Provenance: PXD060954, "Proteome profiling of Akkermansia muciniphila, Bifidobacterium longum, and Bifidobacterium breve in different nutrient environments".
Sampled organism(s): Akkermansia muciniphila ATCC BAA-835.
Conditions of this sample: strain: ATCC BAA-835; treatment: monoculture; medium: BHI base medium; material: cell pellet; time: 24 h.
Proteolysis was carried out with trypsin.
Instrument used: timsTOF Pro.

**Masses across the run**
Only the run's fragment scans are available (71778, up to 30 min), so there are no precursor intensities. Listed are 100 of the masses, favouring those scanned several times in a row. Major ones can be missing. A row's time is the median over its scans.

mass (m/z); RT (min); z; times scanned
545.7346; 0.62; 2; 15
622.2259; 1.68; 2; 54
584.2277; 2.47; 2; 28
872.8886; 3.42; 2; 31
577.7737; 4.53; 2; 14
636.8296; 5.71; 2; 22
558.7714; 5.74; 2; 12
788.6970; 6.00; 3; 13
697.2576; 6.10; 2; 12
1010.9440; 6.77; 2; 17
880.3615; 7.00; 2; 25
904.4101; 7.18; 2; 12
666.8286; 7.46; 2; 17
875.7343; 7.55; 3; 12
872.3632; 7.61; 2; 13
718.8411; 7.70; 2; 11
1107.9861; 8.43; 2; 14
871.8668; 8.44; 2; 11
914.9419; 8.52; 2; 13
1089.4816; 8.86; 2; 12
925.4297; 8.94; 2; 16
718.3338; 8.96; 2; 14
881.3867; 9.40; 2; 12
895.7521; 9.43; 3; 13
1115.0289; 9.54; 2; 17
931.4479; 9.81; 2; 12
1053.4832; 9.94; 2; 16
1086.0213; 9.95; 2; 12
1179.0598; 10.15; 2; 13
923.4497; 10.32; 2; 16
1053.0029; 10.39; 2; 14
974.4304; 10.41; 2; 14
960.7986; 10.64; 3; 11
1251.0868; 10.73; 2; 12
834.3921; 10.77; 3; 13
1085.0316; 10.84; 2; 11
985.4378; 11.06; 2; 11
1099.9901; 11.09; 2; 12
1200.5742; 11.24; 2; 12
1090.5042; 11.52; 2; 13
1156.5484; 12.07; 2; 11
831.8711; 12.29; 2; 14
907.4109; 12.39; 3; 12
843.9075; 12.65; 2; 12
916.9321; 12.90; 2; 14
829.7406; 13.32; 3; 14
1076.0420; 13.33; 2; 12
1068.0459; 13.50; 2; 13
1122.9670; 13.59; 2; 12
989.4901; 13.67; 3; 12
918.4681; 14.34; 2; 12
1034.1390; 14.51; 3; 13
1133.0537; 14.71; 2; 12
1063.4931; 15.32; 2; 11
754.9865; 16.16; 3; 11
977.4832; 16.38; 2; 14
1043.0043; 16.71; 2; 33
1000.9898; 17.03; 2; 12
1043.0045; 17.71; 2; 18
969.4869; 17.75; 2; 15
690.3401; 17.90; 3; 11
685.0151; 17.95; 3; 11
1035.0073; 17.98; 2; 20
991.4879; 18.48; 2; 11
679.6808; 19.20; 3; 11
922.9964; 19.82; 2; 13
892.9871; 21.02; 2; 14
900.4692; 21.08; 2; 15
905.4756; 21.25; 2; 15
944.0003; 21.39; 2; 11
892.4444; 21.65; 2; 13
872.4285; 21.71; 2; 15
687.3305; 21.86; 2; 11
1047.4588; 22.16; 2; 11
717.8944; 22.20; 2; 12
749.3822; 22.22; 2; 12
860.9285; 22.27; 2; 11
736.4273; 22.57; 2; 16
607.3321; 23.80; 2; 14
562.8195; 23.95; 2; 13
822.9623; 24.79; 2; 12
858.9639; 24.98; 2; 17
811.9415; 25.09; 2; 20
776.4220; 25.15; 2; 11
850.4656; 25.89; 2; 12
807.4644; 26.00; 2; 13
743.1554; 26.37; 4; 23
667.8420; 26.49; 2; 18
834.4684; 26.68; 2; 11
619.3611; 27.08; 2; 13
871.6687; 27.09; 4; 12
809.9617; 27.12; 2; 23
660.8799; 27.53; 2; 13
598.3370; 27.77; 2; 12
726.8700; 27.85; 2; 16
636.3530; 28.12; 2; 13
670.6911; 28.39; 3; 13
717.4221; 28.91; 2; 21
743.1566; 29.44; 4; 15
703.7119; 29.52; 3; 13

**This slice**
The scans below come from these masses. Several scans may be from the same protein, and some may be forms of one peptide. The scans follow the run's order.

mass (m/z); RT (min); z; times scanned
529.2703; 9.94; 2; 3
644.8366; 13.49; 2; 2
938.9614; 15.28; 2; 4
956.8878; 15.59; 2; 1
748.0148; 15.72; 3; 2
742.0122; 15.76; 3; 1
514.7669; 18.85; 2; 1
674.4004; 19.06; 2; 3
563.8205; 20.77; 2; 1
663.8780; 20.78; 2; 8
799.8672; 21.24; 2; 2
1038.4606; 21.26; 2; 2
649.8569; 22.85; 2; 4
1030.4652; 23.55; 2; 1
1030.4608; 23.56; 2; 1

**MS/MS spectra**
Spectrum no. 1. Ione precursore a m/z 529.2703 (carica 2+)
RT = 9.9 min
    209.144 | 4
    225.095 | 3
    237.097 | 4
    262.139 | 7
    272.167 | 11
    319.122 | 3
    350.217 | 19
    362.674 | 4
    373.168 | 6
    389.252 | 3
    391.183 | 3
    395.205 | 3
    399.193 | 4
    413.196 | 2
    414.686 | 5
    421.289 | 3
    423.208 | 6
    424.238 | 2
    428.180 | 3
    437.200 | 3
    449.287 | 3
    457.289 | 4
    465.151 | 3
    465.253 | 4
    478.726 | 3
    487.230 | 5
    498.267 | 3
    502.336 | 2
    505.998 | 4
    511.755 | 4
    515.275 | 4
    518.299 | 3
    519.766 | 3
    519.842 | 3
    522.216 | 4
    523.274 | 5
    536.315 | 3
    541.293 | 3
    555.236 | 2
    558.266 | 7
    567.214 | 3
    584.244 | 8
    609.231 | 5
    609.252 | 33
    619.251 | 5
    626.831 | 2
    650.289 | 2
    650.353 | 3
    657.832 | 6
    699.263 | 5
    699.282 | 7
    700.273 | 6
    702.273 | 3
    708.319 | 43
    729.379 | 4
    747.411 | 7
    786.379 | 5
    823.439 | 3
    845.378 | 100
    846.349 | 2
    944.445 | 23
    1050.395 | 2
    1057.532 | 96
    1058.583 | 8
Peptide: IVHVSMEDK (99%)
Protein: Uncharacterized protein (Amuc_0284, B2UMS0)
Annotated peaks:
    209.144 | 4 n/a
    225.095 | 3 n/a
    237.097 | 4 n/a
    262.139 | 7 y2
    272.167 | 11 n/a
    319.122 | 3 n/a
    350.217 | 19 b3
    362.674 | 4 n/a
    373.168 | 6 y3-18
    389.252 | 3 n/a
    391.183 | 3 y3
    395.205 | 3 n/a
    399.193 | 4 n/a
    413.196 | 2 n/a
    414.686 | 5 n/a
    421.289 | 3 a4
    423.208 | 6 n/a
    424.238 | 2 n/a
    428.180 | 3 n/a
    437.200 | 3 n/a
    449.287 | 3 b4
    457.289 | 4 n/a
    465.151 | 3 n/a
    465.253 | 4 n/a
    478.726 | 3 n/a
    487.230 | 5 n/a
    498.267 | 3 n/a
    502.336 | 2 n/a
    505.998 | 4 n/a
    511.755 | 4 n/a
    515.275 | 4 n/a
    518.299 | 3 b5-18
    519.766 | 3 n/a
    519.842 | 3 n/a
    522.216 | 4 y4
    523.274 | 5 n/a
    536.315 | 3 b5
    541.293 | 3 n/a
    555.236 | 2 n/a
    558.266 | 7 n/a
    567.214 | 3 n/a
    584.244 | 8 n/a
    609.231 | 5 n/a
    609.252 | 33 y5
    619.251 | 5 n/a
    626.831 | 2 n/a
    650.289 | 2 n/a
    650.353 | 3 n/a
    657.832 | 6 n/a
    699.263 | 5 n/a
    699.282 | 7 n/a
    700.273 | 6 n/a
    702.273 | 3 n/a
    708.319 | 43 y6
    729.379 | 4 n/a
    747.411 | 7 n/a
    786.379 | 5 n/a
    823.439 | 3 n/a
    845.378 | 100 y7
    846.349 | 2 n/a
    944.445 | 23 y8
    1050.395 | 2 n/a
    1057.532 | 96 p
    1058.583 | 8 n/a

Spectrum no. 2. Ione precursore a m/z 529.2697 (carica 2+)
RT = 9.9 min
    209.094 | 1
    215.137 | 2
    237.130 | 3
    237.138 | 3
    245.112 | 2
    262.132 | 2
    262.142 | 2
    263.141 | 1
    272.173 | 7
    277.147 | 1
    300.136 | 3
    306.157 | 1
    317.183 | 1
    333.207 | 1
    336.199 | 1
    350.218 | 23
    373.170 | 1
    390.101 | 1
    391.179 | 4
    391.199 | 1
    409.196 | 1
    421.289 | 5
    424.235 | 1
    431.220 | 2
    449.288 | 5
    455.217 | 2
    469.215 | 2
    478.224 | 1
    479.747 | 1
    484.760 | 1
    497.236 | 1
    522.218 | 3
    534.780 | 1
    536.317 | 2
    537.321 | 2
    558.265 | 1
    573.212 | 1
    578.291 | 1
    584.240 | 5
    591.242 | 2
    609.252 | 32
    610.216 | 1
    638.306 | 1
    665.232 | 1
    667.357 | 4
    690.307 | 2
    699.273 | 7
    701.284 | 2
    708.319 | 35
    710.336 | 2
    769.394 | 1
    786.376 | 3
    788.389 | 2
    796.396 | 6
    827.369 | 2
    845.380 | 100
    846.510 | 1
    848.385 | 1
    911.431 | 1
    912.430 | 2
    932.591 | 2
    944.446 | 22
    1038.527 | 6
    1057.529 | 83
The same precursor as scan 1 and at about the same time. The peaks in common include scan 1's b5, y2, y3, y4, y5, y6, y7 and y8.
Peptide: IVHVSMEDK (99%)
Protein: Uncharacterized protein (Amuc_0284, B2UMS0)
Annotated peaks:
    209.094 | 1 n/a
    215.137 | 2 n/a
    237.130 | 3 n/a
    237.138 | 3 n/a
    245.112 | 2 y2-17
    262.132 | 2 n/a
    262.142 | 2 y2
    263.141 | 1 n/a
    272.173 | 7 n/a
    277.147 | 1 n/a
    300.136 | 3 n/a
    306.157 | 1 n/a
    317.183 | 1 n/a
    333.207 | 1 n/a
    336.199 | 1 int VHV
    350.218 | 23 b3
    373.170 | 1 y3-18
    390.101 | 1 n/a
    391.179 | 4 y3
    391.199 | 1 n/a
    409.196 | 1 n/a
    421.289 | 5 a4
    424.235 | 1 n/a
    431.220 | 2 n/a
    449.288 | 5 b4
    455.217 | 2 n/a
    469.215 | 2 n/a
    478.224 | 1 n/a
    479.747 | 1 n/a
    484.760 | 1 n/a
    497.236 | 1 n/a
    522.218 | 3 y4
    534.780 | 1 n/a
    536.317 | 2 b5
    537.321 | 2 n/a
    558.265 | 1 n/a
    573.212 | 1 n/a
    578.291 | 1 n/a
    584.240 | 5 n/a
    591.242 | 2 y5-18
    609.252 | 32 y5
    610.216 | 1 n/a
    638.306 | 1 n/a
    665.232 | 1 n/a
    667.357 | 4 b6
    690.307 | 2 y6-18
    699.273 | 7 n/a
    701.284 | 2 n/a
    708.319 | 35 y6
    710.336 | 2 n/a
    769.394 | 1 n/a
    786.376 | 3 n/a
    788.389 | 2 n/a
    796.396 | 6 b7
    827.369 | 2 y7-18
    845.380 | 100 y7
    846.510 | 1 n/a
    848.385 | 1 n/a
    911.431 | 1 b8
    912.430 | 2 n/a
    932.591 | 2 n/a
    944.446 | 22 y8
    1038.527 | 6 n/a
    1057.529 | 83 p

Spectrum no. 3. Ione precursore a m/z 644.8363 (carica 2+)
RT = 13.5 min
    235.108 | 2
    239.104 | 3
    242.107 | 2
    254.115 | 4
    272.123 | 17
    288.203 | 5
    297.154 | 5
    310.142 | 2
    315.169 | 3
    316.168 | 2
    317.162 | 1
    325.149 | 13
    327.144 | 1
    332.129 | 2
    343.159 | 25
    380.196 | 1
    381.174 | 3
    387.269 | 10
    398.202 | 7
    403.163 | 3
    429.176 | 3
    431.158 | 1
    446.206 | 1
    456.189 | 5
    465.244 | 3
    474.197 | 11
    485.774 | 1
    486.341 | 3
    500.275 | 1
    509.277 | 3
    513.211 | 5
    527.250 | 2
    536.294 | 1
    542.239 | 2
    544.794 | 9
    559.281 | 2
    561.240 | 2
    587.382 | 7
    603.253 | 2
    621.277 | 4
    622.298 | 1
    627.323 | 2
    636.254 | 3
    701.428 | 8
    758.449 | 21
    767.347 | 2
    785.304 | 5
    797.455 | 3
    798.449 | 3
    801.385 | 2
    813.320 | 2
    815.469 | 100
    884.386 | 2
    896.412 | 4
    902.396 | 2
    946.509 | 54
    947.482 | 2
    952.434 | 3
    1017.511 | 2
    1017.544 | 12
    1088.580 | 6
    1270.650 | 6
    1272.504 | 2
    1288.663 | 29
Peptide: EAAAMGGNTVVIR (99%)
Protein: Uncharacterized protein (Amuc_0284, B2UMS0)
Annotated peaks:
    235.108 | 2 n/a
    239.104 | 3 n/a
    242.107 | 2 n/a
    254.115 | 4 b3-18
    272.123 | 17 b3
    288.203 | 5 y2
    297.154 | 5 n/a
    310.142 | 2 n/a
    315.169 | 3 n/a
    316.168 | 2 n/a
    317.162 | 1 n/a
    325.149 | 13 b4-18
    327.144 | 1 n/a
    332.129 | 2 n/a
    343.159 | 25 b4
    380.196 | 1 n/a
    381.174 | 3 n/a
    387.269 | 10 y3
    398.202 | 7 n/a
    403.163 | 3 n/a
    429.176 | 3 n/a
    431.158 | 1 n/a
    446.206 | 1 a5
    456.189 | 5 b5-18
    465.244 | 3 y9-17^2+
    474.197 | 11 b5
    485.774 | 1 n/a
    486.341 | 3 y4
    500.275 | 1 y10-18^2+
    509.277 | 3 y10^2+
    513.211 | 5 b6-18
    527.250 | 2 n/a
    536.294 | 1 n/a
    542.239 | 2 n/a
    544.794 | 9 y11^2+
    559.281 | 2 n/a
    561.240 | 2 n/a
    587.382 | 7 y5
    603.253 | 2 n/a
    621.277 | 4 n/a
    622.298 | 1 n/a
    627.323 | 2 n/a
    636.254 | 3 n/a
    701.428 | 8 y6
    758.449 | 21 y7
    767.347 | 2 n/a
    785.304 | 5 n/a
    797.455 | 3 y8-18
    798.449 | 3 y8-17
    801.385 | 2 n/a
    813.320 | 2 n/a
    815.469 | 100 y8
    884.386 | 2 b10-18
    896.412 | 4 n/a
    902.396 | 2 b10
    946.509 | 54 y9
    947.482 | 2 n/a
    952.434 | 3 n/a
    1017.511 | 2 n/a
    1017.544 | 12 y10
    1088.580 | 6 y11
    1270.650 | 6 n/a
    1272.504 | 2 n/a
    1288.663 | 29 p

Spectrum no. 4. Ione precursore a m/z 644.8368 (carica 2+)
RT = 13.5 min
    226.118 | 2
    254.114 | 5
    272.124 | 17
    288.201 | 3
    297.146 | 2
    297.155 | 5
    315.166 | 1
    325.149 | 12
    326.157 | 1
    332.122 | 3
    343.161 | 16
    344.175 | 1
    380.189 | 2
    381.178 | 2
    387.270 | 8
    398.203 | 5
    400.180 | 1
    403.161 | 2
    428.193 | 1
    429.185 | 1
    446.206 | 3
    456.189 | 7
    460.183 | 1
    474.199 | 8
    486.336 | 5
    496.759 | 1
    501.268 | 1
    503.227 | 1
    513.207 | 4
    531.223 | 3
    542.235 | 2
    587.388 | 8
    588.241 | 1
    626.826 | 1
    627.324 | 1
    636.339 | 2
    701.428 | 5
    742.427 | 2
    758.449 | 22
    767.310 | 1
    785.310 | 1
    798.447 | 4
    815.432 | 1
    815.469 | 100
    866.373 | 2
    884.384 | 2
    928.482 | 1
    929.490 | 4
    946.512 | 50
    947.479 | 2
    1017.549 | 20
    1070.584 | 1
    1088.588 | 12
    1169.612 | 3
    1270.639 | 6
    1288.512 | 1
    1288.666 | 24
The same precursor as scan 3 and at about the same time. Shared peaks include scan 3's y4, y5, y6, y7, y8, y9, y10 and y11.
Peptide: EAAAMGGNTVVIR (99%)
Protein: Uncharacterized protein (Amuc_0284, B2UMS0)
Annotated peaks:
    226.118 | 2 n/a
    254.114 | 5 b3-18
    272.124 | 17 b3
    288.201 | 3 y2
    297.146 | 2 n/a
    297.155 | 5 n/a
    315.166 | 1 a4
    325.149 | 12 b4-18
    326.157 | 1 n/a
    332.122 | 3 n/a
    343.161 | 16 b4
    344.175 | 1 n/a
    380.189 | 2 n/a
    381.178 | 2 n/a
    387.270 | 8 y3
    398.203 | 5 n/a
    400.180 | 1 n/a
    403.161 | 2 n/a
    428.193 | 1 n/a
    429.185 | 1 n/a
    446.206 | 3 a5
    456.189 | 7 b5-18
    460.183 | 1 n/a
    474.199 | 8 b5
    486.336 | 5 y4
    496.759 | 1 n/a
    501.268 | 1 n/a
    503.227 | 1 a6
    513.207 | 4 b6-18
    531.223 | 3 b6
    542.235 | 2 n/a
    587.388 | 8 y5
    588.241 | 1 b7
    626.826 | 1 n/a
    627.324 | 1 n/a
    636.339 | 2 n/a
    701.428 | 5 y6
    742.427 | 2 n/a
    758.449 | 22 y7
    767.310 | 1 n/a
    785.310 | 1 b9-18
    798.447 | 4 y8-17
    815.432 | 1 n/a
    815.469 | 100 y8
    866.373 | 2 n/a
    884.384 | 2 b10-18
    928.482 | 1 n/a
    929.490 | 4 y9-17
    946.512 | 50 y9
    947.479 | 2 n/a
    1017.549 | 20 y10
    1070.584 | 1 y11-18
    1088.588 | 12 y11
    1169.612 | 3 n/a
    1270.639 | 6 n/a
    1288.512 | 1 n/a
    1288.666 | 24 p

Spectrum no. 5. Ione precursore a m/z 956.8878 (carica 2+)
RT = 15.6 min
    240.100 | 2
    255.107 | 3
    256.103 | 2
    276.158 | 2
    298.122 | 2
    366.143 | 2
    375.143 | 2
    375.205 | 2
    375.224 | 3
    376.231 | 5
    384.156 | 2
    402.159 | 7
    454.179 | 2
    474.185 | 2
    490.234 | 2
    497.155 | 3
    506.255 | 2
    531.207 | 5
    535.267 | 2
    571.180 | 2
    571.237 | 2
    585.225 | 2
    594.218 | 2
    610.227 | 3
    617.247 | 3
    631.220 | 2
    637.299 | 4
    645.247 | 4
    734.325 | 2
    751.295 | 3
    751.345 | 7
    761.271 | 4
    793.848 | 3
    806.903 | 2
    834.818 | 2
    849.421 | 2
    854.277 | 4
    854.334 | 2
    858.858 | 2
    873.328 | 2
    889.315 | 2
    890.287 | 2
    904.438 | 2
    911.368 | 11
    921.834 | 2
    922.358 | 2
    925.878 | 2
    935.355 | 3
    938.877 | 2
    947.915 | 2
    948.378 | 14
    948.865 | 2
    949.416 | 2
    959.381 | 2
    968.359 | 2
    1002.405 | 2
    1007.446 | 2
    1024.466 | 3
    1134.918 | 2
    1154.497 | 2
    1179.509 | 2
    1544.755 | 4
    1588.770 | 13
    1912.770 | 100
Peptide: not identified

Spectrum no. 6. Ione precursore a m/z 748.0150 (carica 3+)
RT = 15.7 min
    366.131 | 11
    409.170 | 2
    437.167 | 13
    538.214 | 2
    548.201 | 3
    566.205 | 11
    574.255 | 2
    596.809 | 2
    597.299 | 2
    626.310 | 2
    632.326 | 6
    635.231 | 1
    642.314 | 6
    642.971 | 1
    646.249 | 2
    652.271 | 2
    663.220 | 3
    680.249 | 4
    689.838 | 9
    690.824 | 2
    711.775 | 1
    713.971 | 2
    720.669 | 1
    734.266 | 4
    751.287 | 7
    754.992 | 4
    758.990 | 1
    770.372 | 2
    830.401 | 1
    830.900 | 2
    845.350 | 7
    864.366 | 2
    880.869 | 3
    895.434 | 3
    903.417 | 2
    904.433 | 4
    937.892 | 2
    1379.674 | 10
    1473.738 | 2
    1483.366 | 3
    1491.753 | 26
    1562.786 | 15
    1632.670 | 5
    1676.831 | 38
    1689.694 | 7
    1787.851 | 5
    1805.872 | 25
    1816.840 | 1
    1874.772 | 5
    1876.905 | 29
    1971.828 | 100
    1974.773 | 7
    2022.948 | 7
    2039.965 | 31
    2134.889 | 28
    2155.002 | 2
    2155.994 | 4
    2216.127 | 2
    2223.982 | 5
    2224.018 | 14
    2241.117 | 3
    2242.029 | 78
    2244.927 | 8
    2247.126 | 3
Peptide: SDYAENAIDATIAHQPSPGER (99%)
Protein: NADH dehydrogenase (Ubiquinone) 24 kDa subunit (Amuc_1613, B2ULY9)
Annotated peaks:
    366.131 | 11 b3
    409.170 | 2 a4
    437.167 | 13 b4
    538.214 | 2 a5
    548.201 | 3 b5-18
    566.205 | 11 b5
    574.255 | 2 n/a
    596.809 | 2 y11^2+
    597.299 | 2 n/a
    626.310 | 2 y18^3+
    632.326 | 6 y12^2+
    635.231 | 1 n/a
    642.314 | 6 y6
    642.971 | 1 n/a
    646.249 | 2 n/a
    652.271 | 2 n/a
    663.220 | 3 b6-17
    680.249 | 4 b6
    689.838 | 9 y13^2+
    690.824 | 2 n/a
    711.775 | 1 n/a
    713.971 | 2 n/a
    720.669 | 1 n/a
    734.266 | 4 b7-17
    751.287 | 7 b7
    754.992 | 4 n/a
    758.990 | 1 n/a
    770.372 | 2 y7
    830.401 | 1 y16-17^2+
    830.900 | 2 y16-17^2+ isotope
    845.350 | 7 n/a
    864.366 | 2 b8
    880.869 | 3 n/a
    895.434 | 3 n/a
    903.417 | 2 n/a
    904.433 | 4 n/a
    937.892 | 2 n/a
    1379.674 | 10 n/a
    1473.738 | 2 y14-18
    1483.366 | 3 n/a
    1491.753 | 26 y14
    1562.786 | 15 y15
    1632.670 | 5 n/a
    1676.831 | 38 y16
    1689.694 | 7 n/a
    1787.851 | 5 y17-18
    1805.872 | 25 y17
    1816.840 | 1 n/a
    1874.772 | 5 n/a
    1876.905 | 29 y18
    1971.828 | 100 n/a
    1974.773 | 7 n/a
    2022.948 | 7 y19-17
    2039.965 | 31 y19
    2134.889 | 28 n/a
    2155.002 | 2 y20
    2155.994 | 4 y20 isotope
    2216.127 | 2 n/a
    2223.982 | 5 n/a
    2224.018 | 14 n/a
    2241.117 | 3 n/a
    2242.029 | 78 p
    2244.927 | 8 n/a
    2247.126 | 3 n/a

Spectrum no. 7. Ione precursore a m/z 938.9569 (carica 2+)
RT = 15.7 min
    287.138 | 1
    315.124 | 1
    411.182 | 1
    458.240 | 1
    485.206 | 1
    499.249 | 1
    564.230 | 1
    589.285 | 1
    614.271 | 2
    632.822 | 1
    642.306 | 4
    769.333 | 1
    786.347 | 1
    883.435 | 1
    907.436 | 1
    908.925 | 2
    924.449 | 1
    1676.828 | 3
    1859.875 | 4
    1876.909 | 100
Compared with scan 6, the neutral mass is about 365.12 Da lighter. Recurring here: scan 6's y16. Shifted by that mass: scan 6's b6 to 315.124 (b3 here), b8 to 499.249 (b5 here).
Peptide: AENAIDATIAHQPSPGER (90%)
Protein: NADH dehydrogenase (Ubiquinone) 24 kDa subunit (Amuc_1613, B2ULY9)
Annotated peaks:
    287.138 | 1 a3
    315.124 | 1 b3
    411.182 | 1 n/a
    458.240 | 1 y4
    485.206 | 1 n/a
    499.249 | 1 b5
    564.230 | 1 n/a
    589.285 | 1 n/a
    614.271 | 2 b6
    632.822 | 1 n/a
    642.306 | 4 n/a
    769.333 | 1 b8-17
    786.347 | 1 n/a
    883.435 | 1 n/a
    907.436 | 1 y8
    908.925 | 2 n/a
    924.449 | 1 n/a
    1676.828 | 3 y16
    1859.875 | 4 n/a
    1876.909 | 100 p

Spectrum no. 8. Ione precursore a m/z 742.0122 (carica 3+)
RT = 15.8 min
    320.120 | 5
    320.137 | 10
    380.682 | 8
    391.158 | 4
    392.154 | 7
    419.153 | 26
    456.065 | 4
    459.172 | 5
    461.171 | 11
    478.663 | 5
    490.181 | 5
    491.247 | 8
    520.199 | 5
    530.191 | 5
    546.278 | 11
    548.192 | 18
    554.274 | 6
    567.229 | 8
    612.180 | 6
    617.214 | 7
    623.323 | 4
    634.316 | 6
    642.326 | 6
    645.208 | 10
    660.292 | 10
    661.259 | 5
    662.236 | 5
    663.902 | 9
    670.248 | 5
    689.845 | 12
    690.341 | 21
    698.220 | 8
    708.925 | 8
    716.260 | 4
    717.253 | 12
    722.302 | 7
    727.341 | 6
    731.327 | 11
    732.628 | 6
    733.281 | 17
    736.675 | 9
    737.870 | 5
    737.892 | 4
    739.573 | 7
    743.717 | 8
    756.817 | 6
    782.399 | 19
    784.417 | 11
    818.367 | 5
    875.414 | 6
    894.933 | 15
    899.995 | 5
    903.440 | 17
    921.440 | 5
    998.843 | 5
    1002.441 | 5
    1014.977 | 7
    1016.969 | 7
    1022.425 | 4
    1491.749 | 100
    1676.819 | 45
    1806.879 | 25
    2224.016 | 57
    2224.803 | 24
Peptide: S(-h2o)DYAENAIDATIAHQPSPGER (20%); SD(-h2o)YAENAIDATIAHQPSPGER (15%)
Protein: NADH dehydrogenase (Ubiquinone) 24 kDa subunit (Amuc_1613, B2ULY9), if the peptide is right
Annotated peaks for the first candidate:
    320.120 | 5 a3
    320.137 | 10 n/a
    380.682 | 8 n/a
    391.158 | 4 a4
    392.154 | 7 n/a
    419.153 | 26 b4
    456.065 | 4 n/a
    459.172 | 5 n/a
    461.171 | 11 n/a
    478.663 | 5 n/a
    490.181 | 5 n/a
    491.247 | 8 n/a
    520.199 | 5 a5
    530.191 | 5 b5-18
    546.278 | 11 y10^2+
    548.192 | 18 b5
    554.274 | 6 n/a
    567.229 | 8 n/a
    612.180 | 6 n/a
    617.214 | 7 n/a
    623.323 | 4 y12-18^2+
    634.316 | 6 n/a
    642.326 | 6 y6
    645.208 | 10 b6-17
    660.292 | 10 n/a
    661.259 | 5 n/a
    662.236 | 5 b6
    663.902 | 9 n/a
    670.248 | 5 n/a
    689.845 | 12 y13^2+
    690.341 | 21 n/a
    698.220 | 8 n/a
    708.925 | 8 n/a
    716.260 | 4 b7-17
    717.253 | 12 n/a
    722.302 | 7 n/a
    727.341 | 6 n/a
    731.327 | 11 n/a
    732.628 | 6 n/a
    733.281 | 17 b7
    736.675 | 9 n/a
    737.870 | 5 y14-17^2+
    737.892 | 4 n/a
    739.573 | 7 n/a
    743.717 | 8 n/a
    756.817 | 6 n/a
    782.399 | 19 n/a
    784.417 | 11 n/a
    818.367 | 5 n/a
    875.414 | 6 n/a
    894.933 | 15 y17-17^2+
    899.995 | 5 n/a
    903.440 | 17 y17^2+
    921.440 | 5 n/a
    998.843 | 5 n/a
    1002.441 | 5 n/a
    1014.977 | 7 n/a
    1016.969 | 7 n/a
    1022.425 | 4 n/a
    1491.749 | 100 y14
    1676.819 | 45 y16
    1806.879 | 25 n/a
    2224.016 | 57 p
    2224.803 | 24 n/a

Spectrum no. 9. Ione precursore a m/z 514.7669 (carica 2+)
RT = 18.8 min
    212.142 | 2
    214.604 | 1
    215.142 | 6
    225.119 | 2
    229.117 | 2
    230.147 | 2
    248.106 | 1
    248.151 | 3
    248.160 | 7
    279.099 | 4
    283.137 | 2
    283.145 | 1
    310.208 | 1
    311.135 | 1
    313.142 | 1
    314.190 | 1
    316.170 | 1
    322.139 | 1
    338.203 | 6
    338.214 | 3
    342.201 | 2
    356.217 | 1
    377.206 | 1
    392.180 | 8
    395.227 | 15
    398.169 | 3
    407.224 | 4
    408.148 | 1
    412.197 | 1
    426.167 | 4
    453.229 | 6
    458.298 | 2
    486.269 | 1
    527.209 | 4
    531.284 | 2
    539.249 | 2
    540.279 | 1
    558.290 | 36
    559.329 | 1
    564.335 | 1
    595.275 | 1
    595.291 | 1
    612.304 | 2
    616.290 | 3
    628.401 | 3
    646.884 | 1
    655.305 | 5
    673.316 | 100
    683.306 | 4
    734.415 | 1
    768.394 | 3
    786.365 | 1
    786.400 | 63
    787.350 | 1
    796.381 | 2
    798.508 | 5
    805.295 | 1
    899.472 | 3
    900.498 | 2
Peptide: ELIDYFTK (99%)
Protein: Uncharacterized protein (Amuc_0284, B2UMS0)
Annotated peaks:
    212.142 | 2 n/a
    214.604 | 1 n/a
    215.142 | 6 n/a
    225.119 | 2 b2-18
    229.117 | 2 int ID
    230.147 | 2 y2-18
    248.106 | 1 n/a
    248.151 | 3 n/a
    248.160 | 7 y2
    279.099 | 4 int DY
    283.137 | 2 n/a
    283.145 | 1 int YF-28
    310.208 | 1 n/a
    311.135 | 1 int YF
    313.142 | 1 n/a
    314.190 | 1 n/a
    316.170 | 1 n/a
    322.139 | 1 n/a
    338.203 | 6 b3-18
    338.214 | 3 n/a
    342.201 | 2 int LID
    356.217 | 1 b3
    377.206 | 1 n/a
    392.180 | 8 int IDY
    395.227 | 15 y3
    398.169 | 3 n/a
    407.224 | 4 n/a
    408.148 | 1 n/a
    412.197 | 1 n/a
    426.167 | 4 int DYF
    453.229 | 6 b4-18
    458.298 | 2 n/a
    486.269 | 1 n/a
    527.209 | 4 int DYFT
    531.284 | 2 n/a
    539.249 | 2 int IDYF
    540.279 | 1 y4-18
    558.290 | 36 y4
    559.329 | 1 n/a
    564.335 | 1 n/a
    595.275 | 1 n/a
    595.291 | 1 n/a
    612.304 | 2 n/a
    616.290 | 3 b5-18
    628.401 | 3 n/a
    646.884 | 1 n/a
    655.305 | 5 y5-18
    673.316 | 100 y5
    683.306 | 4 n/a
    734.415 | 1 n/a
    768.394 | 3 y6-18
    786.365 | 1 n/a
    786.400 | 63 y6
    787.350 | 1 n/a
    796.381 | 2 n/a
    798.508 | 5 n/a
    805.295 | 1 n/a
    899.472 | 3 n/a
    900.498 | 2 n/a

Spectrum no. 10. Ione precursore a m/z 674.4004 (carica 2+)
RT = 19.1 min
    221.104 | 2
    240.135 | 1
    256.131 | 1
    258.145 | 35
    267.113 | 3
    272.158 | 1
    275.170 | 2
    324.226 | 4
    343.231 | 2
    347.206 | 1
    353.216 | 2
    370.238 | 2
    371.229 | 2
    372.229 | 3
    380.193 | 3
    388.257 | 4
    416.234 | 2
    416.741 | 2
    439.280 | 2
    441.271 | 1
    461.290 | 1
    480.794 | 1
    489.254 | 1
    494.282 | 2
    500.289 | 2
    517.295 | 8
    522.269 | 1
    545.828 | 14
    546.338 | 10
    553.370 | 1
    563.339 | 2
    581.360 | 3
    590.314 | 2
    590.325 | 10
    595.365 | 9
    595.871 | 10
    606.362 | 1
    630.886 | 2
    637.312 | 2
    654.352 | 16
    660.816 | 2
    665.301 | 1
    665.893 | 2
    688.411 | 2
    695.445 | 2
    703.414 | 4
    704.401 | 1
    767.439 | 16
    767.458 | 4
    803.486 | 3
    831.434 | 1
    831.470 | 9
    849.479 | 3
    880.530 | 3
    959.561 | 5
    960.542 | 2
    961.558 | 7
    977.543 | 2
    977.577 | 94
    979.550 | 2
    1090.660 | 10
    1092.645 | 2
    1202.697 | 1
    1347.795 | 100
Peptide: SAVLPILHEIQK (99%)
Protein: NADH dehydrogenase (Ubiquinone) 24 kDa subunit (Amuc_1613, B2ULY9)
Annotated peaks:
    221.104 | 2 n/a
    240.135 | 1 b3-18
    256.131 | 1 n/a
    258.145 | 35 b3
    267.113 | 3 n/a
    272.158 | 1 n/a
    275.170 | 2 y2
    324.226 | 4 int LPI
    343.231 | 2 a4
    347.206 | 1 n/a
    353.216 | 2 b4-18
    370.238 | 2 n/a
    371.229 | 2 b4
    372.229 | 3 n/a
    380.193 | 3 int LHE
    388.257 | 4 y3
    416.234 | 2 n/a
    416.741 | 2 n/a
    439.280 | 2 n/a
    441.271 | 1 n/a
    461.290 | 1 n/a
    480.794 | 1 n/a
    489.254 | 1 n/a
    494.282 | 2 n/a
    500.289 | 2 n/a
    517.295 | 8 y4
    522.269 | 1 n/a
    545.828 | 14 y9^2+
    546.338 | 10 n/a
    553.370 | 1 a6
    563.339 | 2 n/a
    581.360 | 3 b6
    590.314 | 2 n/a
    590.325 | 10 int PILHE
    595.365 | 9 y10^2+
    595.871 | 10 y10^2+ isotope
    606.362 | 1 n/a
    630.886 | 2 y11^2+
    637.312 | 2 n/a
    654.352 | 16 y5
    660.816 | 2 n/a
    665.301 | 1 n/a
    665.893 | 2 p-17^2+
    688.411 | 2 n/a
    695.445 | 2 n/a
    703.414 | 4 int PILHEI
    704.401 | 1 n/a
    767.439 | 16 y6
    767.458 | 4 n/a
    803.486 | 3 n/a
    831.434 | 1 n/a
    831.470 | 9 n/a
    849.479 | 3 n/a
    880.530 | 3 y7
    959.561 | 5 y8-18
    960.542 | 2 b9
    961.558 | 7 n/a
    977.543 | 2 n/a
    977.577 | 94 y8
    979.550 | 2 n/a
    1090.660 | 10 y9
    1092.645 | 2 n/a
    1202.697 | 1 n/a
    1347.795 | 100 p

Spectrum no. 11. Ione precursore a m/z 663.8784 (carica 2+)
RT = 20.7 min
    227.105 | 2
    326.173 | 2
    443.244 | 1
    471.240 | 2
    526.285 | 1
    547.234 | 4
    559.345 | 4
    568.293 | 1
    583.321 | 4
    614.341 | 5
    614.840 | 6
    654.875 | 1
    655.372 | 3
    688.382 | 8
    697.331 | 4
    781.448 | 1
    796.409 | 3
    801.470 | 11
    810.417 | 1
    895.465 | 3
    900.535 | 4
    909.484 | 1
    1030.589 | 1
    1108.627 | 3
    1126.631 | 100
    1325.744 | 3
Peptide: VTPEVLEEVIAK (99%)
Protein: NADH dehydrogenase (Ubiquinone) 24 kDa subunit (Amuc_1613, B2ULY9)
Annotated peaks:
    227.105 | 2 n/a
    326.173 | 2 n/a
    443.244 | 1 n/a
    471.240 | 2 int EVLE
    526.285 | 1 b5
    547.234 | 4 n/a
    559.345 | 4 y5
    568.293 | 1 int PEVLE
    583.321 | 4 n/a
    614.341 | 5 y11^2+
    614.840 | 6 y11^2+ isotope
    654.875 | 1 p-18^2+
    655.372 | 3 n/a
    688.382 | 8 y6
    697.331 | 4 n/a
    781.448 | 1 n/a
    796.409 | 3 n/a
    801.470 | 11 y7
    810.417 | 1 n/a
    895.465 | 3 n/a
    900.535 | 4 y8
    909.484 | 1 n/a
    1030.589 | 1 n/a
    1108.627 | 3 y10-18
    1126.631 | 100 y10
    1325.744 | 3 n/a

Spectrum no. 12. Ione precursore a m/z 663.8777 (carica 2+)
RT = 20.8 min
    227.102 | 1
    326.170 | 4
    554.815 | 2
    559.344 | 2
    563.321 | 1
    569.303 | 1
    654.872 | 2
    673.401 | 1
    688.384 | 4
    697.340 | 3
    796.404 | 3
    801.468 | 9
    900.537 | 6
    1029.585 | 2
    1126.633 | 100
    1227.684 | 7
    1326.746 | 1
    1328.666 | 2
Same precursor as scan 11 and at about the same time. The peaks in common include that scan's y5, y6, y7, y8 and y10.
Peptide: VTPEVLEEVIAK (99%)
Protein: NADH dehydrogenase (Ubiquinone) 24 kDa subunit (Amuc_1613, B2ULY9)
Annotated peaks:
    227.102 | 1 int PE
    326.170 | 4 int PEV
    554.815 | 2 y10-18^2+
    559.344 | 2 y5
    563.321 | 1 n/a
    569.303 | 1 n/a
    654.872 | 2 p-18^2+
    673.401 | 1 n/a
    688.384 | 4 y6
    697.340 | 3 int PEVLEE
    796.404 | 3 n/a
    801.468 | 9 y7
    900.537 | 6 y8
    1029.585 | 2 y9
    1126.633 | 100 y10
    1227.684 | 7 y11
    1326.746 | 1 p
    1328.666 | 2 n/a

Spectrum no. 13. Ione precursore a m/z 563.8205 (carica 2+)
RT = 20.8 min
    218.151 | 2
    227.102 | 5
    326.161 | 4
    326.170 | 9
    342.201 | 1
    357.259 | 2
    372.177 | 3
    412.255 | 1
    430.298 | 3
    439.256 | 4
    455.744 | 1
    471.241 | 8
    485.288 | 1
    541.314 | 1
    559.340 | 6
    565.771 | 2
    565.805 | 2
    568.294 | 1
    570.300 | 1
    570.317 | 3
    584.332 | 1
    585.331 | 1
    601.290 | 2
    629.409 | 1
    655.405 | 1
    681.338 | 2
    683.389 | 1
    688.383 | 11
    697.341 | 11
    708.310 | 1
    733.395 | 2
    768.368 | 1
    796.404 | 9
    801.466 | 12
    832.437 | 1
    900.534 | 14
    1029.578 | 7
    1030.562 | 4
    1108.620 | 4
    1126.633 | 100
Compared with scan 12, the neutral mass is about 200.11 Da lighter. Shared peaks include scan 12's y5, y6, y7, y8 and y9.
Peptide: PEVLEEVIAK (99%)
Protein: NADH dehydrogenase (Ubiquinone) 24 kDa subunit (Amuc_1613, B2ULY9)
Annotated peaks:
    218.151 | 2 y2
    227.102 | 5 b2
    326.161 | 4 n/a
    326.170 | 9 b3
    342.201 | 1 int EVL
    357.259 | 2 n/a
    372.177 | 3 int LEE
    412.255 | 1 n/a
    430.298 | 3 y4
    439.256 | 4 b4
    455.744 | 1 n/a
    471.241 | 8 int EVLE
    485.288 | 1 n/a
    541.314 | 1 n/a
    559.340 | 6 y5
    565.771 | 2 n/a
    565.805 | 2 n/a
    568.294 | 1 b5
    570.300 | 1 n/a
    570.317 | 3 n/a
    584.332 | 1 n/a
    585.331 | 1 n/a
    601.290 | 2 n/a
    629.409 | 1 n/a
    655.405 | 1 n/a
    681.338 | 2 n/a
    683.389 | 1 n/a
    688.383 | 11 y6
    697.341 | 11 b6
    708.310 | 1 n/a
    733.395 | 2 n/a
    768.368 | 1 n/a
    796.404 | 9 b7
    801.466 | 12 y7
    832.437 | 1 n/a
    900.534 | 14 y8
    1029.578 | 7 y9
    1030.562 | 4 n/a
    1108.620 | 4 n/a
    1126.633 | 100 p

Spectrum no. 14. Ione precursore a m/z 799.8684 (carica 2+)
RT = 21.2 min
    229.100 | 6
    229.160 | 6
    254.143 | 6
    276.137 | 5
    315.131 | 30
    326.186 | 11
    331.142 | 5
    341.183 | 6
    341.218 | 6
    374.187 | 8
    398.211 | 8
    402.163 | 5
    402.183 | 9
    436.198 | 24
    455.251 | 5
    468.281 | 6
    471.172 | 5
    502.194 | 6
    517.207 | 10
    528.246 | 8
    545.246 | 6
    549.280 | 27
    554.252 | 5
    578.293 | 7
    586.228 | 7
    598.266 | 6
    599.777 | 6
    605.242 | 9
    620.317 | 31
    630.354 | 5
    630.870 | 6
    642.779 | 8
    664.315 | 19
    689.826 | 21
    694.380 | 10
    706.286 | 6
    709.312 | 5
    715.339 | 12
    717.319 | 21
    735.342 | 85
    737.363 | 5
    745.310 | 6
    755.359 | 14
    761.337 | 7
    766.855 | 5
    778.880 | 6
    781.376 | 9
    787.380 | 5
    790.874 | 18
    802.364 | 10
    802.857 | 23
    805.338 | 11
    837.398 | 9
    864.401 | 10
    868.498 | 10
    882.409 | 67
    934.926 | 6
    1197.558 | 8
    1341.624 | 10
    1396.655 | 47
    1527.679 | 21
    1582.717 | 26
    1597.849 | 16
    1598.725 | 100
Peptide: AMAGADSLFDAIC(cam)TR (99%)
Protein: NADH dehydrogenase (Ubiquinone) 24 kDa subunit (Amuc_1613, B2ULY9)
Annotated peaks:
    229.100 | 6 n/a
    229.160 | 6 n/a
    254.143 | 6 n/a
    276.137 | 5 n/a
    315.131 | 30 int AGAD
    326.186 | 11 n/a
    331.142 | 5 b4
    341.183 | 6 n/a
    341.218 | 6 n/a
    374.187 | 8 a5
    398.211 | 8 n/a
    402.163 | 5 n/a
    402.183 | 9 b5
    436.198 | 24 y3
    455.251 | 5 n/a
    468.281 | 6 n/a
    471.172 | 5 n/a
    502.194 | 6 n/a
    517.207 | 10 b6
    528.246 | 8 n/a
    545.246 | 6 n/a
    549.280 | 27 y4
    554.252 | 5 n/a
    578.293 | 7 n/a
    586.228 | 7 b7-18
    598.266 | 6 n/a
    599.777 | 6 n/a
    605.242 | 9 n/a
    620.317 | 31 y5
    630.354 | 5 n/a
    630.870 | 6 n/a
    642.779 | 8 n/a
    664.315 | 19 n/a
    689.826 | 21 y13-18^2+
    694.380 | 10 n/a
    706.286 | 6 n/a
    709.312 | 5 n/a
    715.339 | 12 n/a
    717.319 | 21 b8
    735.342 | 85 y6
    737.363 | 5 n/a
    745.310 | 6 n/a
    755.359 | 14 n/a
    761.337 | 7 n/a
    766.855 | 5 n/a
    778.880 | 6 n/a
    781.376 | 9 n/a
    787.380 | 5 n/a
    790.874 | 18 p-18^2+
    802.364 | 10 n/a
    802.857 | 23 n/a
    805.338 | 11 n/a
    837.398 | 9 n/a
    864.401 | 10 b9
    868.498 | 10 n/a
    882.409 | 67 y7
    934.926 | 6 n/a
    1197.558 | 8 y10
    1341.624 | 10 n/a
    1396.655 | 47 y13
    1527.679 | 21 y14
    1582.717 | 26 n/a
    1597.849 | 16 n/a
    1598.725 | 100 p

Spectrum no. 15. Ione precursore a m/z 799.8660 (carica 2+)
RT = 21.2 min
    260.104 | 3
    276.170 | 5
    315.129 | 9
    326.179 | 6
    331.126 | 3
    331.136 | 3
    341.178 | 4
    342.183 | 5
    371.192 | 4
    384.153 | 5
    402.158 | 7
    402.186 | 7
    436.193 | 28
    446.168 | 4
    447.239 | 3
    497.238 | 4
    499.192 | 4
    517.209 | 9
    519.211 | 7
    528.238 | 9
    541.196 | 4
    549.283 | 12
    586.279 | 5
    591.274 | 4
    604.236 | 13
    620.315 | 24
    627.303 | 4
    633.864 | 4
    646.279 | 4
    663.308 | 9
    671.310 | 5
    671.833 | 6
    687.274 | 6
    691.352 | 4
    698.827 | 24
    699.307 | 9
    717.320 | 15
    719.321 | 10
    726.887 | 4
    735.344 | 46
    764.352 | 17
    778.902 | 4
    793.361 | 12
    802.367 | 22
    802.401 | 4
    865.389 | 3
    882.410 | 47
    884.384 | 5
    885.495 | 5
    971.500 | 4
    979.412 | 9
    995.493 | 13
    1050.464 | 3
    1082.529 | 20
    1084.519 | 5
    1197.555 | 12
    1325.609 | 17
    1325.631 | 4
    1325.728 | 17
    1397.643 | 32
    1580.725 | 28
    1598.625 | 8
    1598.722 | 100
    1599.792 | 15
The same precursor as scan 14 and at about the same time. The peaks in common include scan 14's b6, b8, y3, y4, y5, y6, y7 and y10.
Peptide: AMAGADSLFDAIC(cam)TR (99%)
Protein: NADH dehydrogenase (Ubiquinone) 24 kDa subunit (Amuc_1613, B2ULY9)
Annotated peaks:
    260.104 | 3 int MAG
    276.170 | 5 y2
    315.129 | 9 int AGAD
    326.179 | 6 n/a
    331.126 | 3 int GADS
    331.136 | 3 n/a
    341.178 | 4 n/a
    342.183 | 5 n/a
    371.192 | 4 n/a
    384.153 | 5 n/a
    402.158 | 7 n/a
    402.186 | 7 b5
    436.193 | 28 y3
    446.168 | 4 n/a
    447.239 | 3 n/a
    497.238 | 4 n/a
    499.192 | 4 b6-18
    517.209 | 9 b6
    519.211 | 7 n/a
    528.238 | 9 n/a
    541.196 | 4 n/a
    549.283 | 12 y4
    586.279 | 5 n/a
    591.274 | 4 n/a
    604.236 | 13 b7
    620.315 | 24 y5
    627.303 | 4 n/a
    633.864 | 4 n/a
    646.279 | 4 n/a
    663.308 | 9 y12^2+
    671.310 | 5 n/a
    671.833 | 6 n/a
    687.274 | 6 n/a
    691.352 | 4 n/a
    698.827 | 24 y13^2+
    699.307 | 9 b8-18
    717.320 | 15 b8
    719.321 | 10 n/a
    726.887 | 4 n/a
    735.344 | 46 y6
    764.352 | 17 y14^2+
    778.902 | 4 n/a
    793.361 | 12 n/a
    802.367 | 22 n/a
    802.401 | 4 n/a
    865.389 | 3 y7-17
    882.410 | 47 y7
    884.384 | 5 n/a
    885.495 | 5 n/a
    971.500 | 4 n/a
    979.412 | 9 b10
    995.493 | 13 y8
    1050.464 | 3 b11
    1082.529 | 20 y9
    1084.519 | 5 n/a
    1197.555 | 12 y10
    1325.609 | 17 y12
    1325.631 | 4 n/a
    1325.728 | 17 n/a
    1397.643 | 32 n/a
    1580.725 | 28 n/a
    1598.625 | 8 n/a
    1598.722 | 100 p
    1599.792 | 15 n/a

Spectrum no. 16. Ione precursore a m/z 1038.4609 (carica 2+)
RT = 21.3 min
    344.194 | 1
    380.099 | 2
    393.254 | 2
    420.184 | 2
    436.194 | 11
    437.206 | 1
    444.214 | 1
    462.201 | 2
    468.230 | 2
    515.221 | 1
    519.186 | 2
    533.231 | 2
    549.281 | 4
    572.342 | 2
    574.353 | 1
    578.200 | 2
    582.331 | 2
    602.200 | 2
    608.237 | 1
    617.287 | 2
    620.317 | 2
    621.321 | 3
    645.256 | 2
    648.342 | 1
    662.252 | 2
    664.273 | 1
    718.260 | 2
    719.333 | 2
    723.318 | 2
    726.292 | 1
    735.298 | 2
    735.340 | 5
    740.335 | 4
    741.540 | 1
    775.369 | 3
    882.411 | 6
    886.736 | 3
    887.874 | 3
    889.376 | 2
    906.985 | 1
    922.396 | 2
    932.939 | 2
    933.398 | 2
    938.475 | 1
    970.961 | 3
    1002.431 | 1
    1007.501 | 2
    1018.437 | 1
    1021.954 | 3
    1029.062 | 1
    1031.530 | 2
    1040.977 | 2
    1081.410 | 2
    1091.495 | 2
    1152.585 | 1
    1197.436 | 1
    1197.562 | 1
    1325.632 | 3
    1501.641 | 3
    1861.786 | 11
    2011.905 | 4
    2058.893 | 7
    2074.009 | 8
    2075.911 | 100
Compared with scan 14, the neutral mass is about 477.18 Da heavier. Recurring here: that scan's y3, y4, y5, y6, y7 and y10.
Peptide: TLSC(cam)AM(ox)AGADSLFDAIC(cam)TR (99%)
Protein: NADH dehydrogenase (Ubiquinone) 24 kDa subunit (Amuc_1613, B2ULY9)
Annotated peaks:
    344.194 | 1 n/a
    380.099 | 2 n/a
    393.254 | 2 n/a
    420.184 | 2 n/a
    436.194 | 11 y3
    437.206 | 1 n/a
    444.214 | 1 n/a
    462.201 | 2 b4
    468.230 | 2 n/a
    515.221 | 1 b5-18
    519.186 | 2 n/a
    533.231 | 2 b5
    549.281 | 4 y4
    572.342 | 2 n/a
    574.353 | 1 n/a
    578.200 | 2 n/a
    582.331 | 2 n/a
    602.200 | 2 n/a
    608.237 | 1 n/a
    617.287 | 2 n/a
    620.317 | 2 y5
    621.321 | 3 n/a
    645.256 | 2 n/a
    648.342 | 1 n/a
    662.252 | 2 b6-18
    664.273 | 1 n/a
    718.260 | 2 n/a
    719.333 | 2 n/a
    723.318 | 2 n/a
    726.292 | 1 n/a
    735.298 | 2 n/a
    735.340 | 5 y6
    740.335 | 4 n/a
    741.540 | 1 n/a
    775.369 | 3 n/a
    882.411 | 6 y7
    886.736 | 3 n/a
    887.874 | 3 y16^2+
    889.376 | 2 n/a
    906.985 | 1 n/a
    922.396 | 2 y17-18^2+
    932.939 | 2 n/a
    933.398 | 2 n/a
    938.475 | 1 n/a
    970.961 | 3 n/a
    1002.431 | 1 n/a
    1007.501 | 2 n/a
    1018.437 | 1 n/a
    1021.954 | 3 n/a
    1029.062 | 1 n/a
    1031.530 | 2 n/a
    1040.977 | 2 n/a
    1081.410 | 2 b11
    1091.495 | 2 n/a
    1152.585 | 1 n/a
    1197.436 | 1 n/a
    1197.562 | 1 y10
    1325.632 | 3 y12
    1501.641 | 3 n/a
    1861.786 | 11 y17
    2011.905 | 4 n/a
    2058.893 | 7 n/a
    2074.009 | 8 n/a
    2075.911 | 100 p

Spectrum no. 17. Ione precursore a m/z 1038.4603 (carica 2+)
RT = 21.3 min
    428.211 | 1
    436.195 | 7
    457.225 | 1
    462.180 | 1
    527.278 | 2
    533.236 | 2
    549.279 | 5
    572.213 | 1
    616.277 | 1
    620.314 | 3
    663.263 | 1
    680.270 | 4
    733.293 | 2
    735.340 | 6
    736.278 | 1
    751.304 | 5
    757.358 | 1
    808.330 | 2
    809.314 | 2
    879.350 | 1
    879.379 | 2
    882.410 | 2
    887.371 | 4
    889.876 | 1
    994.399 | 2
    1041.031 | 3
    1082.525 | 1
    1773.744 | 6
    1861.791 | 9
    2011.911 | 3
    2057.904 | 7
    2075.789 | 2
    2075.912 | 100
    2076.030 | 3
The same precursor as scan 16 and at about the same time. Recurring here: scan 16's b5, y3, y4, y5, y6, y7 and y17.
Peptide: TLSC(cam)AM(ox)AGADSLFDAIC(cam)TR (99%)
Protein: NADH dehydrogenase (Ubiquinone) 24 kDa subunit (Amuc_1613, B2ULY9)
Annotated peaks:
    428.211 | 1 n/a
    436.195 | 7 y3
    457.225 | 1 n/a
    462.180 | 1 n/a
    527.278 | 2 n/a
    533.236 | 2 b5
    549.279 | 5 y4
    572.213 | 1 n/a
    616.277 | 1 b6-64
    620.314 | 3 y5
    663.263 | 1 n/a
    680.270 | 4 b6
    733.293 | 2 b7-18
    735.340 | 6 y6
    736.278 | 1 n/a
    751.304 | 5 b7
    757.358 | 1 n/a
    808.330 | 2 b8
    809.314 | 2 n/a
    879.350 | 1 n/a
    879.379 | 2 n/a
    882.410 | 2 y7
    887.371 | 4 n/a
    889.876 | 1 n/a
    994.399 | 2 b10
    1041.031 | 3 n/a
    1082.525 | 1 y9
    1773.744 | 6 n/a
    1861.791 | 9 y17
    2011.911 | 3 n/a
    2057.904 | 7 n/a
    2075.789 | 2 n/a
    2075.912 | 100 p
    2076.030 | 3 n/a

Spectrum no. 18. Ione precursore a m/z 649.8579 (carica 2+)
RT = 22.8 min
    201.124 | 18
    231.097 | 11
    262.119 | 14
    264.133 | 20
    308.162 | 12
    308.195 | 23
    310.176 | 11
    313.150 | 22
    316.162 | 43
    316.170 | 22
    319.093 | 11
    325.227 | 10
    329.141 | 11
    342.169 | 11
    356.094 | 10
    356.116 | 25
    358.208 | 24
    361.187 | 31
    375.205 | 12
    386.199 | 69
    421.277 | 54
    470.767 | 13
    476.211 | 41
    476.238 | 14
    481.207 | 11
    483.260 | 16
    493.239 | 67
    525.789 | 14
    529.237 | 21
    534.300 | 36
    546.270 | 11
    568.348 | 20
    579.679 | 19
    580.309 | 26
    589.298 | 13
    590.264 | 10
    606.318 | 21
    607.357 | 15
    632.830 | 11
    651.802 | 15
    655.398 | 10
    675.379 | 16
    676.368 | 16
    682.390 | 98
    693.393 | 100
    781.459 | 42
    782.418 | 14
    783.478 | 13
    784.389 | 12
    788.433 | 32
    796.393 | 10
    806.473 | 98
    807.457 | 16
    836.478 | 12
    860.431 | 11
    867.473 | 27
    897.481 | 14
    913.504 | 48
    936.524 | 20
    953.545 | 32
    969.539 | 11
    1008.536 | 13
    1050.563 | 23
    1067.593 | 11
Peptide: unidentified

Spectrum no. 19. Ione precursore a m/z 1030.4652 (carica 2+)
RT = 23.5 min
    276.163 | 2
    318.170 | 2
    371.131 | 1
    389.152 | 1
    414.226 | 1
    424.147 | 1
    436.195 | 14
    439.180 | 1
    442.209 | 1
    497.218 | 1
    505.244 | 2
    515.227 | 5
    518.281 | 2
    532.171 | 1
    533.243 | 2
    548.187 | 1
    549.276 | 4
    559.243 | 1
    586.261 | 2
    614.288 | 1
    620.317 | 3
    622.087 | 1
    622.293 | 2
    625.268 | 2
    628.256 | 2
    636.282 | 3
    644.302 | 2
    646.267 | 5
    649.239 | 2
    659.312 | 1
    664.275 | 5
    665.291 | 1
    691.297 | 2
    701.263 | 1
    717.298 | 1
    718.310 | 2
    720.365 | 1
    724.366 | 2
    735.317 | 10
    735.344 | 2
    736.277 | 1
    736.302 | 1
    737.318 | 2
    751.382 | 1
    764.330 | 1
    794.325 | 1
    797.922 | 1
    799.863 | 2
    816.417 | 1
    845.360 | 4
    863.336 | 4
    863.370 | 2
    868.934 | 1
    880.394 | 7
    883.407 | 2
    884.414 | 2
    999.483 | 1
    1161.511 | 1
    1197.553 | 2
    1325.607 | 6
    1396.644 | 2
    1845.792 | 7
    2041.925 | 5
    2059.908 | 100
Against scan 17, the neutral mass is about 15.99 Da lighter. Shared peaks include that scan's b5, y3, y4, y5 and y6. Shifted by that mass: that scan's b6 to 664.275, b7 to 735.317, y17 to 1845.792.
Peptide: TLSC(cam)AMAGADSLFDAIC(cam)TR (99%)
Protein: NADH dehydrogenase (Ubiquinone) 24 kDa subunit (Amuc_1613, B2ULY9)
Annotated peaks:
    276.163 | 2 y2
    318.170 | 2 n/a
    371.131 | 1 n/a
    389.152 | 1 n/a
    414.226 | 1 n/a
    424.147 | 1 n/a
    436.195 | 14 y3
    439.180 | 1 n/a
    442.209 | 1 n/a
    497.218 | 1 n/a
    505.244 | 2 a5
    515.227 | 5 b5-18
    518.281 | 2 n/a
    532.171 | 1 n/a
    533.243 | 2 b5
    548.187 | 1 n/a
    549.276 | 4 y4
    559.243 | 1 n/a
    586.261 | 2 n/a
    614.288 | 1 n/a
    620.317 | 3 y5
    622.087 | 1 n/a
    622.293 | 2 n/a
    625.268 | 2 n/a
    628.256 | 2 n/a
    636.282 | 3 a6
    644.302 | 2 n/a
    646.267 | 5 b6-18
    649.239 | 2 n/a
    659.312 | 1 n/a
    664.275 | 5 b6
    665.291 | 1 n/a
    691.297 | 2 n/a
    701.263 | 1 n/a
    717.298 | 1 b7-18
    718.310 | 2 y6-17
    720.365 | 1 n/a
    724.366 | 2 n/a
    735.317 | 10 b7
    735.344 | 2 y6
    736.277 | 1 n/a
    736.302 | 1 n/a
    737.318 | 2 n/a
    751.382 | 1 n/a
    764.330 | 1 n/a
    794.325 | 1 n/a
    797.922 | 1 n/a
    799.863 | 2 y15^2+
    816.417 | 1 n/a
    845.360 | 4 b9-18
    863.336 | 4 n/a
    863.370 | 2 b9
    868.934 | 1 n/a
    880.394 | 7 n/a
    883.407 | 2 n/a
    884.414 | 2 n/a
    999.483 | 1 n/a
    1161.511 | 1 n/a
    1197.553 | 2 y10
    1325.607 | 6 n/a
    1396.644 | 2 y13
    1845.792 | 7 y17
    2041.925 | 5 n/a
    2059.908 | 100 p

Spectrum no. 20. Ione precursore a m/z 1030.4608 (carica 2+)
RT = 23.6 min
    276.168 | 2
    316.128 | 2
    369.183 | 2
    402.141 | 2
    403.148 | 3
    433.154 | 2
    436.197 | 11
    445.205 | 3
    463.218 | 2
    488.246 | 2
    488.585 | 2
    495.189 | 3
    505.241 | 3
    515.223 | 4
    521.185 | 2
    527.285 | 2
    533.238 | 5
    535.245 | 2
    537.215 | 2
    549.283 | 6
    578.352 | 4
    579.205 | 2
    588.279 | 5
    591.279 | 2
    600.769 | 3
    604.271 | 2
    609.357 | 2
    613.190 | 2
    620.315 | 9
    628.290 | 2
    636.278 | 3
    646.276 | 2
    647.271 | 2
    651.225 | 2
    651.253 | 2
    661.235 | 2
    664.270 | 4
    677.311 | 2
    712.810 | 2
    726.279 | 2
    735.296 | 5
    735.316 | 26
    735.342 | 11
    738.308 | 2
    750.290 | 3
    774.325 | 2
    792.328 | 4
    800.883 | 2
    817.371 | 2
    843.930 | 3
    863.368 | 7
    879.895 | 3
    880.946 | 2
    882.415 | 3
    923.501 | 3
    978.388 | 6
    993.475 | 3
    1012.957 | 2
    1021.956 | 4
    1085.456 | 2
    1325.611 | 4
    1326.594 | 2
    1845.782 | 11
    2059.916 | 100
Same precursor as scan 19 and at about the same time. The peaks in common include scan 19's b7, b9, y2, y3, y4, y5, y6 and y17.
Peptide: TLSC(cam)AMAGADSLFDAIC(cam)TR (99%)
Protein: NADH dehydrogenase (Ubiquinone) 24 kDa subunit (Amuc_1613, B2ULY9)
Annotated peaks:
    276.168 | 2 y2
    316.128 | 2 n/a
    369.183 | 2 n/a
    402.141 | 2 n/a
    403.148 | 3 n/a
    433.154 | 2 n/a
    436.197 | 11 y3
    445.205 | 3 n/a
    463.218 | 2 int DSLF
    488.246 | 2 n/a
    488.585 | 2 n/a
    495.189 | 3 n/a
    505.241 | 3 a5
    515.223 | 4 b5-18
    521.185 | 2 n/a
    527.285 | 2 n/a
    533.238 | 5 b5
    535.245 | 2 n/a
    537.215 | 2 n/a
    549.283 | 6 y4
    578.352 | 4 n/a
    579.205 | 2 n/a
    588.279 | 5 n/a
    591.279 | 2 n/a
    600.769 | 3 n/a
    604.271 | 2 n/a
    609.357 | 2 n/a
    613.190 | 2 n/a
    620.315 | 9 y5
    628.290 | 2 n/a
    636.278 | 3 n/a
    646.276 | 2 b6-18
    647.271 | 2 n/a
    651.225 | 2 n/a
    651.253 | 2 n/a
    661.235 | 2 n/a
    664.270 | 4 b6
    677.311 | 2 n/a
    712.810 | 2 n/a
    726.279 | 2 n/a
    735.296 | 5 n/a
    735.316 | 26 b7
    735.342 | 11 y6
    738.308 | 2 n/a
    750.290 | 3 n/a
    774.325 | 2 b8-18
    792.328 | 4 b8
    800.883 | 2 n/a
    817.371 | 2 n/a
    843.930 | 3 n/a
    863.368 | 7 b9
    879.895 | 3 y16^2+
    880.946 | 2 n/a
    882.415 | 3 y7
    923.501 | 3 n/a
    978.388 | 6 b10
    993.475 | 3 n/a
    1012.957 | 2 n/a
    1021.956 | 4 p-17^2+
    1085.456 | 2 n/a
    1325.611 | 4 b13
    1326.594 | 2 n/a
    1845.782 | 11 y17
    2059.916 | 100 p

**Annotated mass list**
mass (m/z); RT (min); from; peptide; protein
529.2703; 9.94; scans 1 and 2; IVHVSMEDK; Uncharacterized protein (B2UMS0)
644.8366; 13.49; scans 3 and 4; EAAAMGGNTVVIR; Uncharacterized protein (B2UMS0)
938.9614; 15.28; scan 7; AENAIDATIAHQPSPGER; NADH dehydrogenase (Ubiquinone) 24 kDa subunit (B2ULY9)
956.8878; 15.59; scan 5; not assigned; -
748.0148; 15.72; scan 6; SDYAENAIDATIAHQPSPGER; NADH dehydrogenase (Ubiquinone) 24 kDa subunit (B2ULY9)
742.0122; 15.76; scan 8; S(-h2o)DYAENAIDATIAHQPSPGER (only a guess); NADH dehydrogenase (Ubiquinone) 24 kDa subunit (B2ULY9), if the peptide is right
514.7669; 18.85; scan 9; ELIDYFTK; Uncharacterized protein (B2UMS0)
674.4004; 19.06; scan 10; SAVLPILHEIQK; NADH dehydrogenase (Ubiquinone) 24 kDa subunit (B2ULY9)
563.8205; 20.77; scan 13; PEVLEEVIAK; NADH dehydrogenase (Ubiquinone) 24 kDa subunit (B2ULY9)
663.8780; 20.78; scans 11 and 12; VTPEVLEEVIAK; NADH dehydrogenase (Ubiquinone) 24 kDa subunit (B2ULY9)
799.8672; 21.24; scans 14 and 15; AMAGADSLFDAIC(cam)TR; NADH dehydrogenase (Ubiquinone) 24 kDa subunit (B2ULY9)
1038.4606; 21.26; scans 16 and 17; TLSC(cam)AM(ox)AGADSLFDAIC(cam)TR; NADH dehydrogenase (Ubiquinone) 24 kDa subunit (B2ULY9)
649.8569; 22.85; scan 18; not assigned; -
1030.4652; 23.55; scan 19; TLSC(cam)AMAGADSLFDAIC(cam)TR; NADH dehydrogenase (Ubiquinone) 24 kDa subunit (B2ULY9)
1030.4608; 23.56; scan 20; TLSC(cam)AMAGADSLFDAIC(cam)TR; NADH dehydrogenase (Ubiquinone) 24 kDa subunit (B2ULY9)

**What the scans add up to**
- Scans 1, 2, 3, 4 and 9: 3 peptides of Uncharacterized protein (Amuc_0284, B2UMS0). These scans cover residues 70-99 of its 147 residues.
- Scans 6, 7, 10, 11, 12, 13, 14, 15, 16, 17, 19 and 20: 7 peptides of NADH dehydrogenase (Ubiquinone) 24 kDa subunit (Amuc_1613, B2ULY9). These scans cover residues 2-22, 51-62, 111-129 and 178-189 of its 193 residues. Scan 8 may belong here too.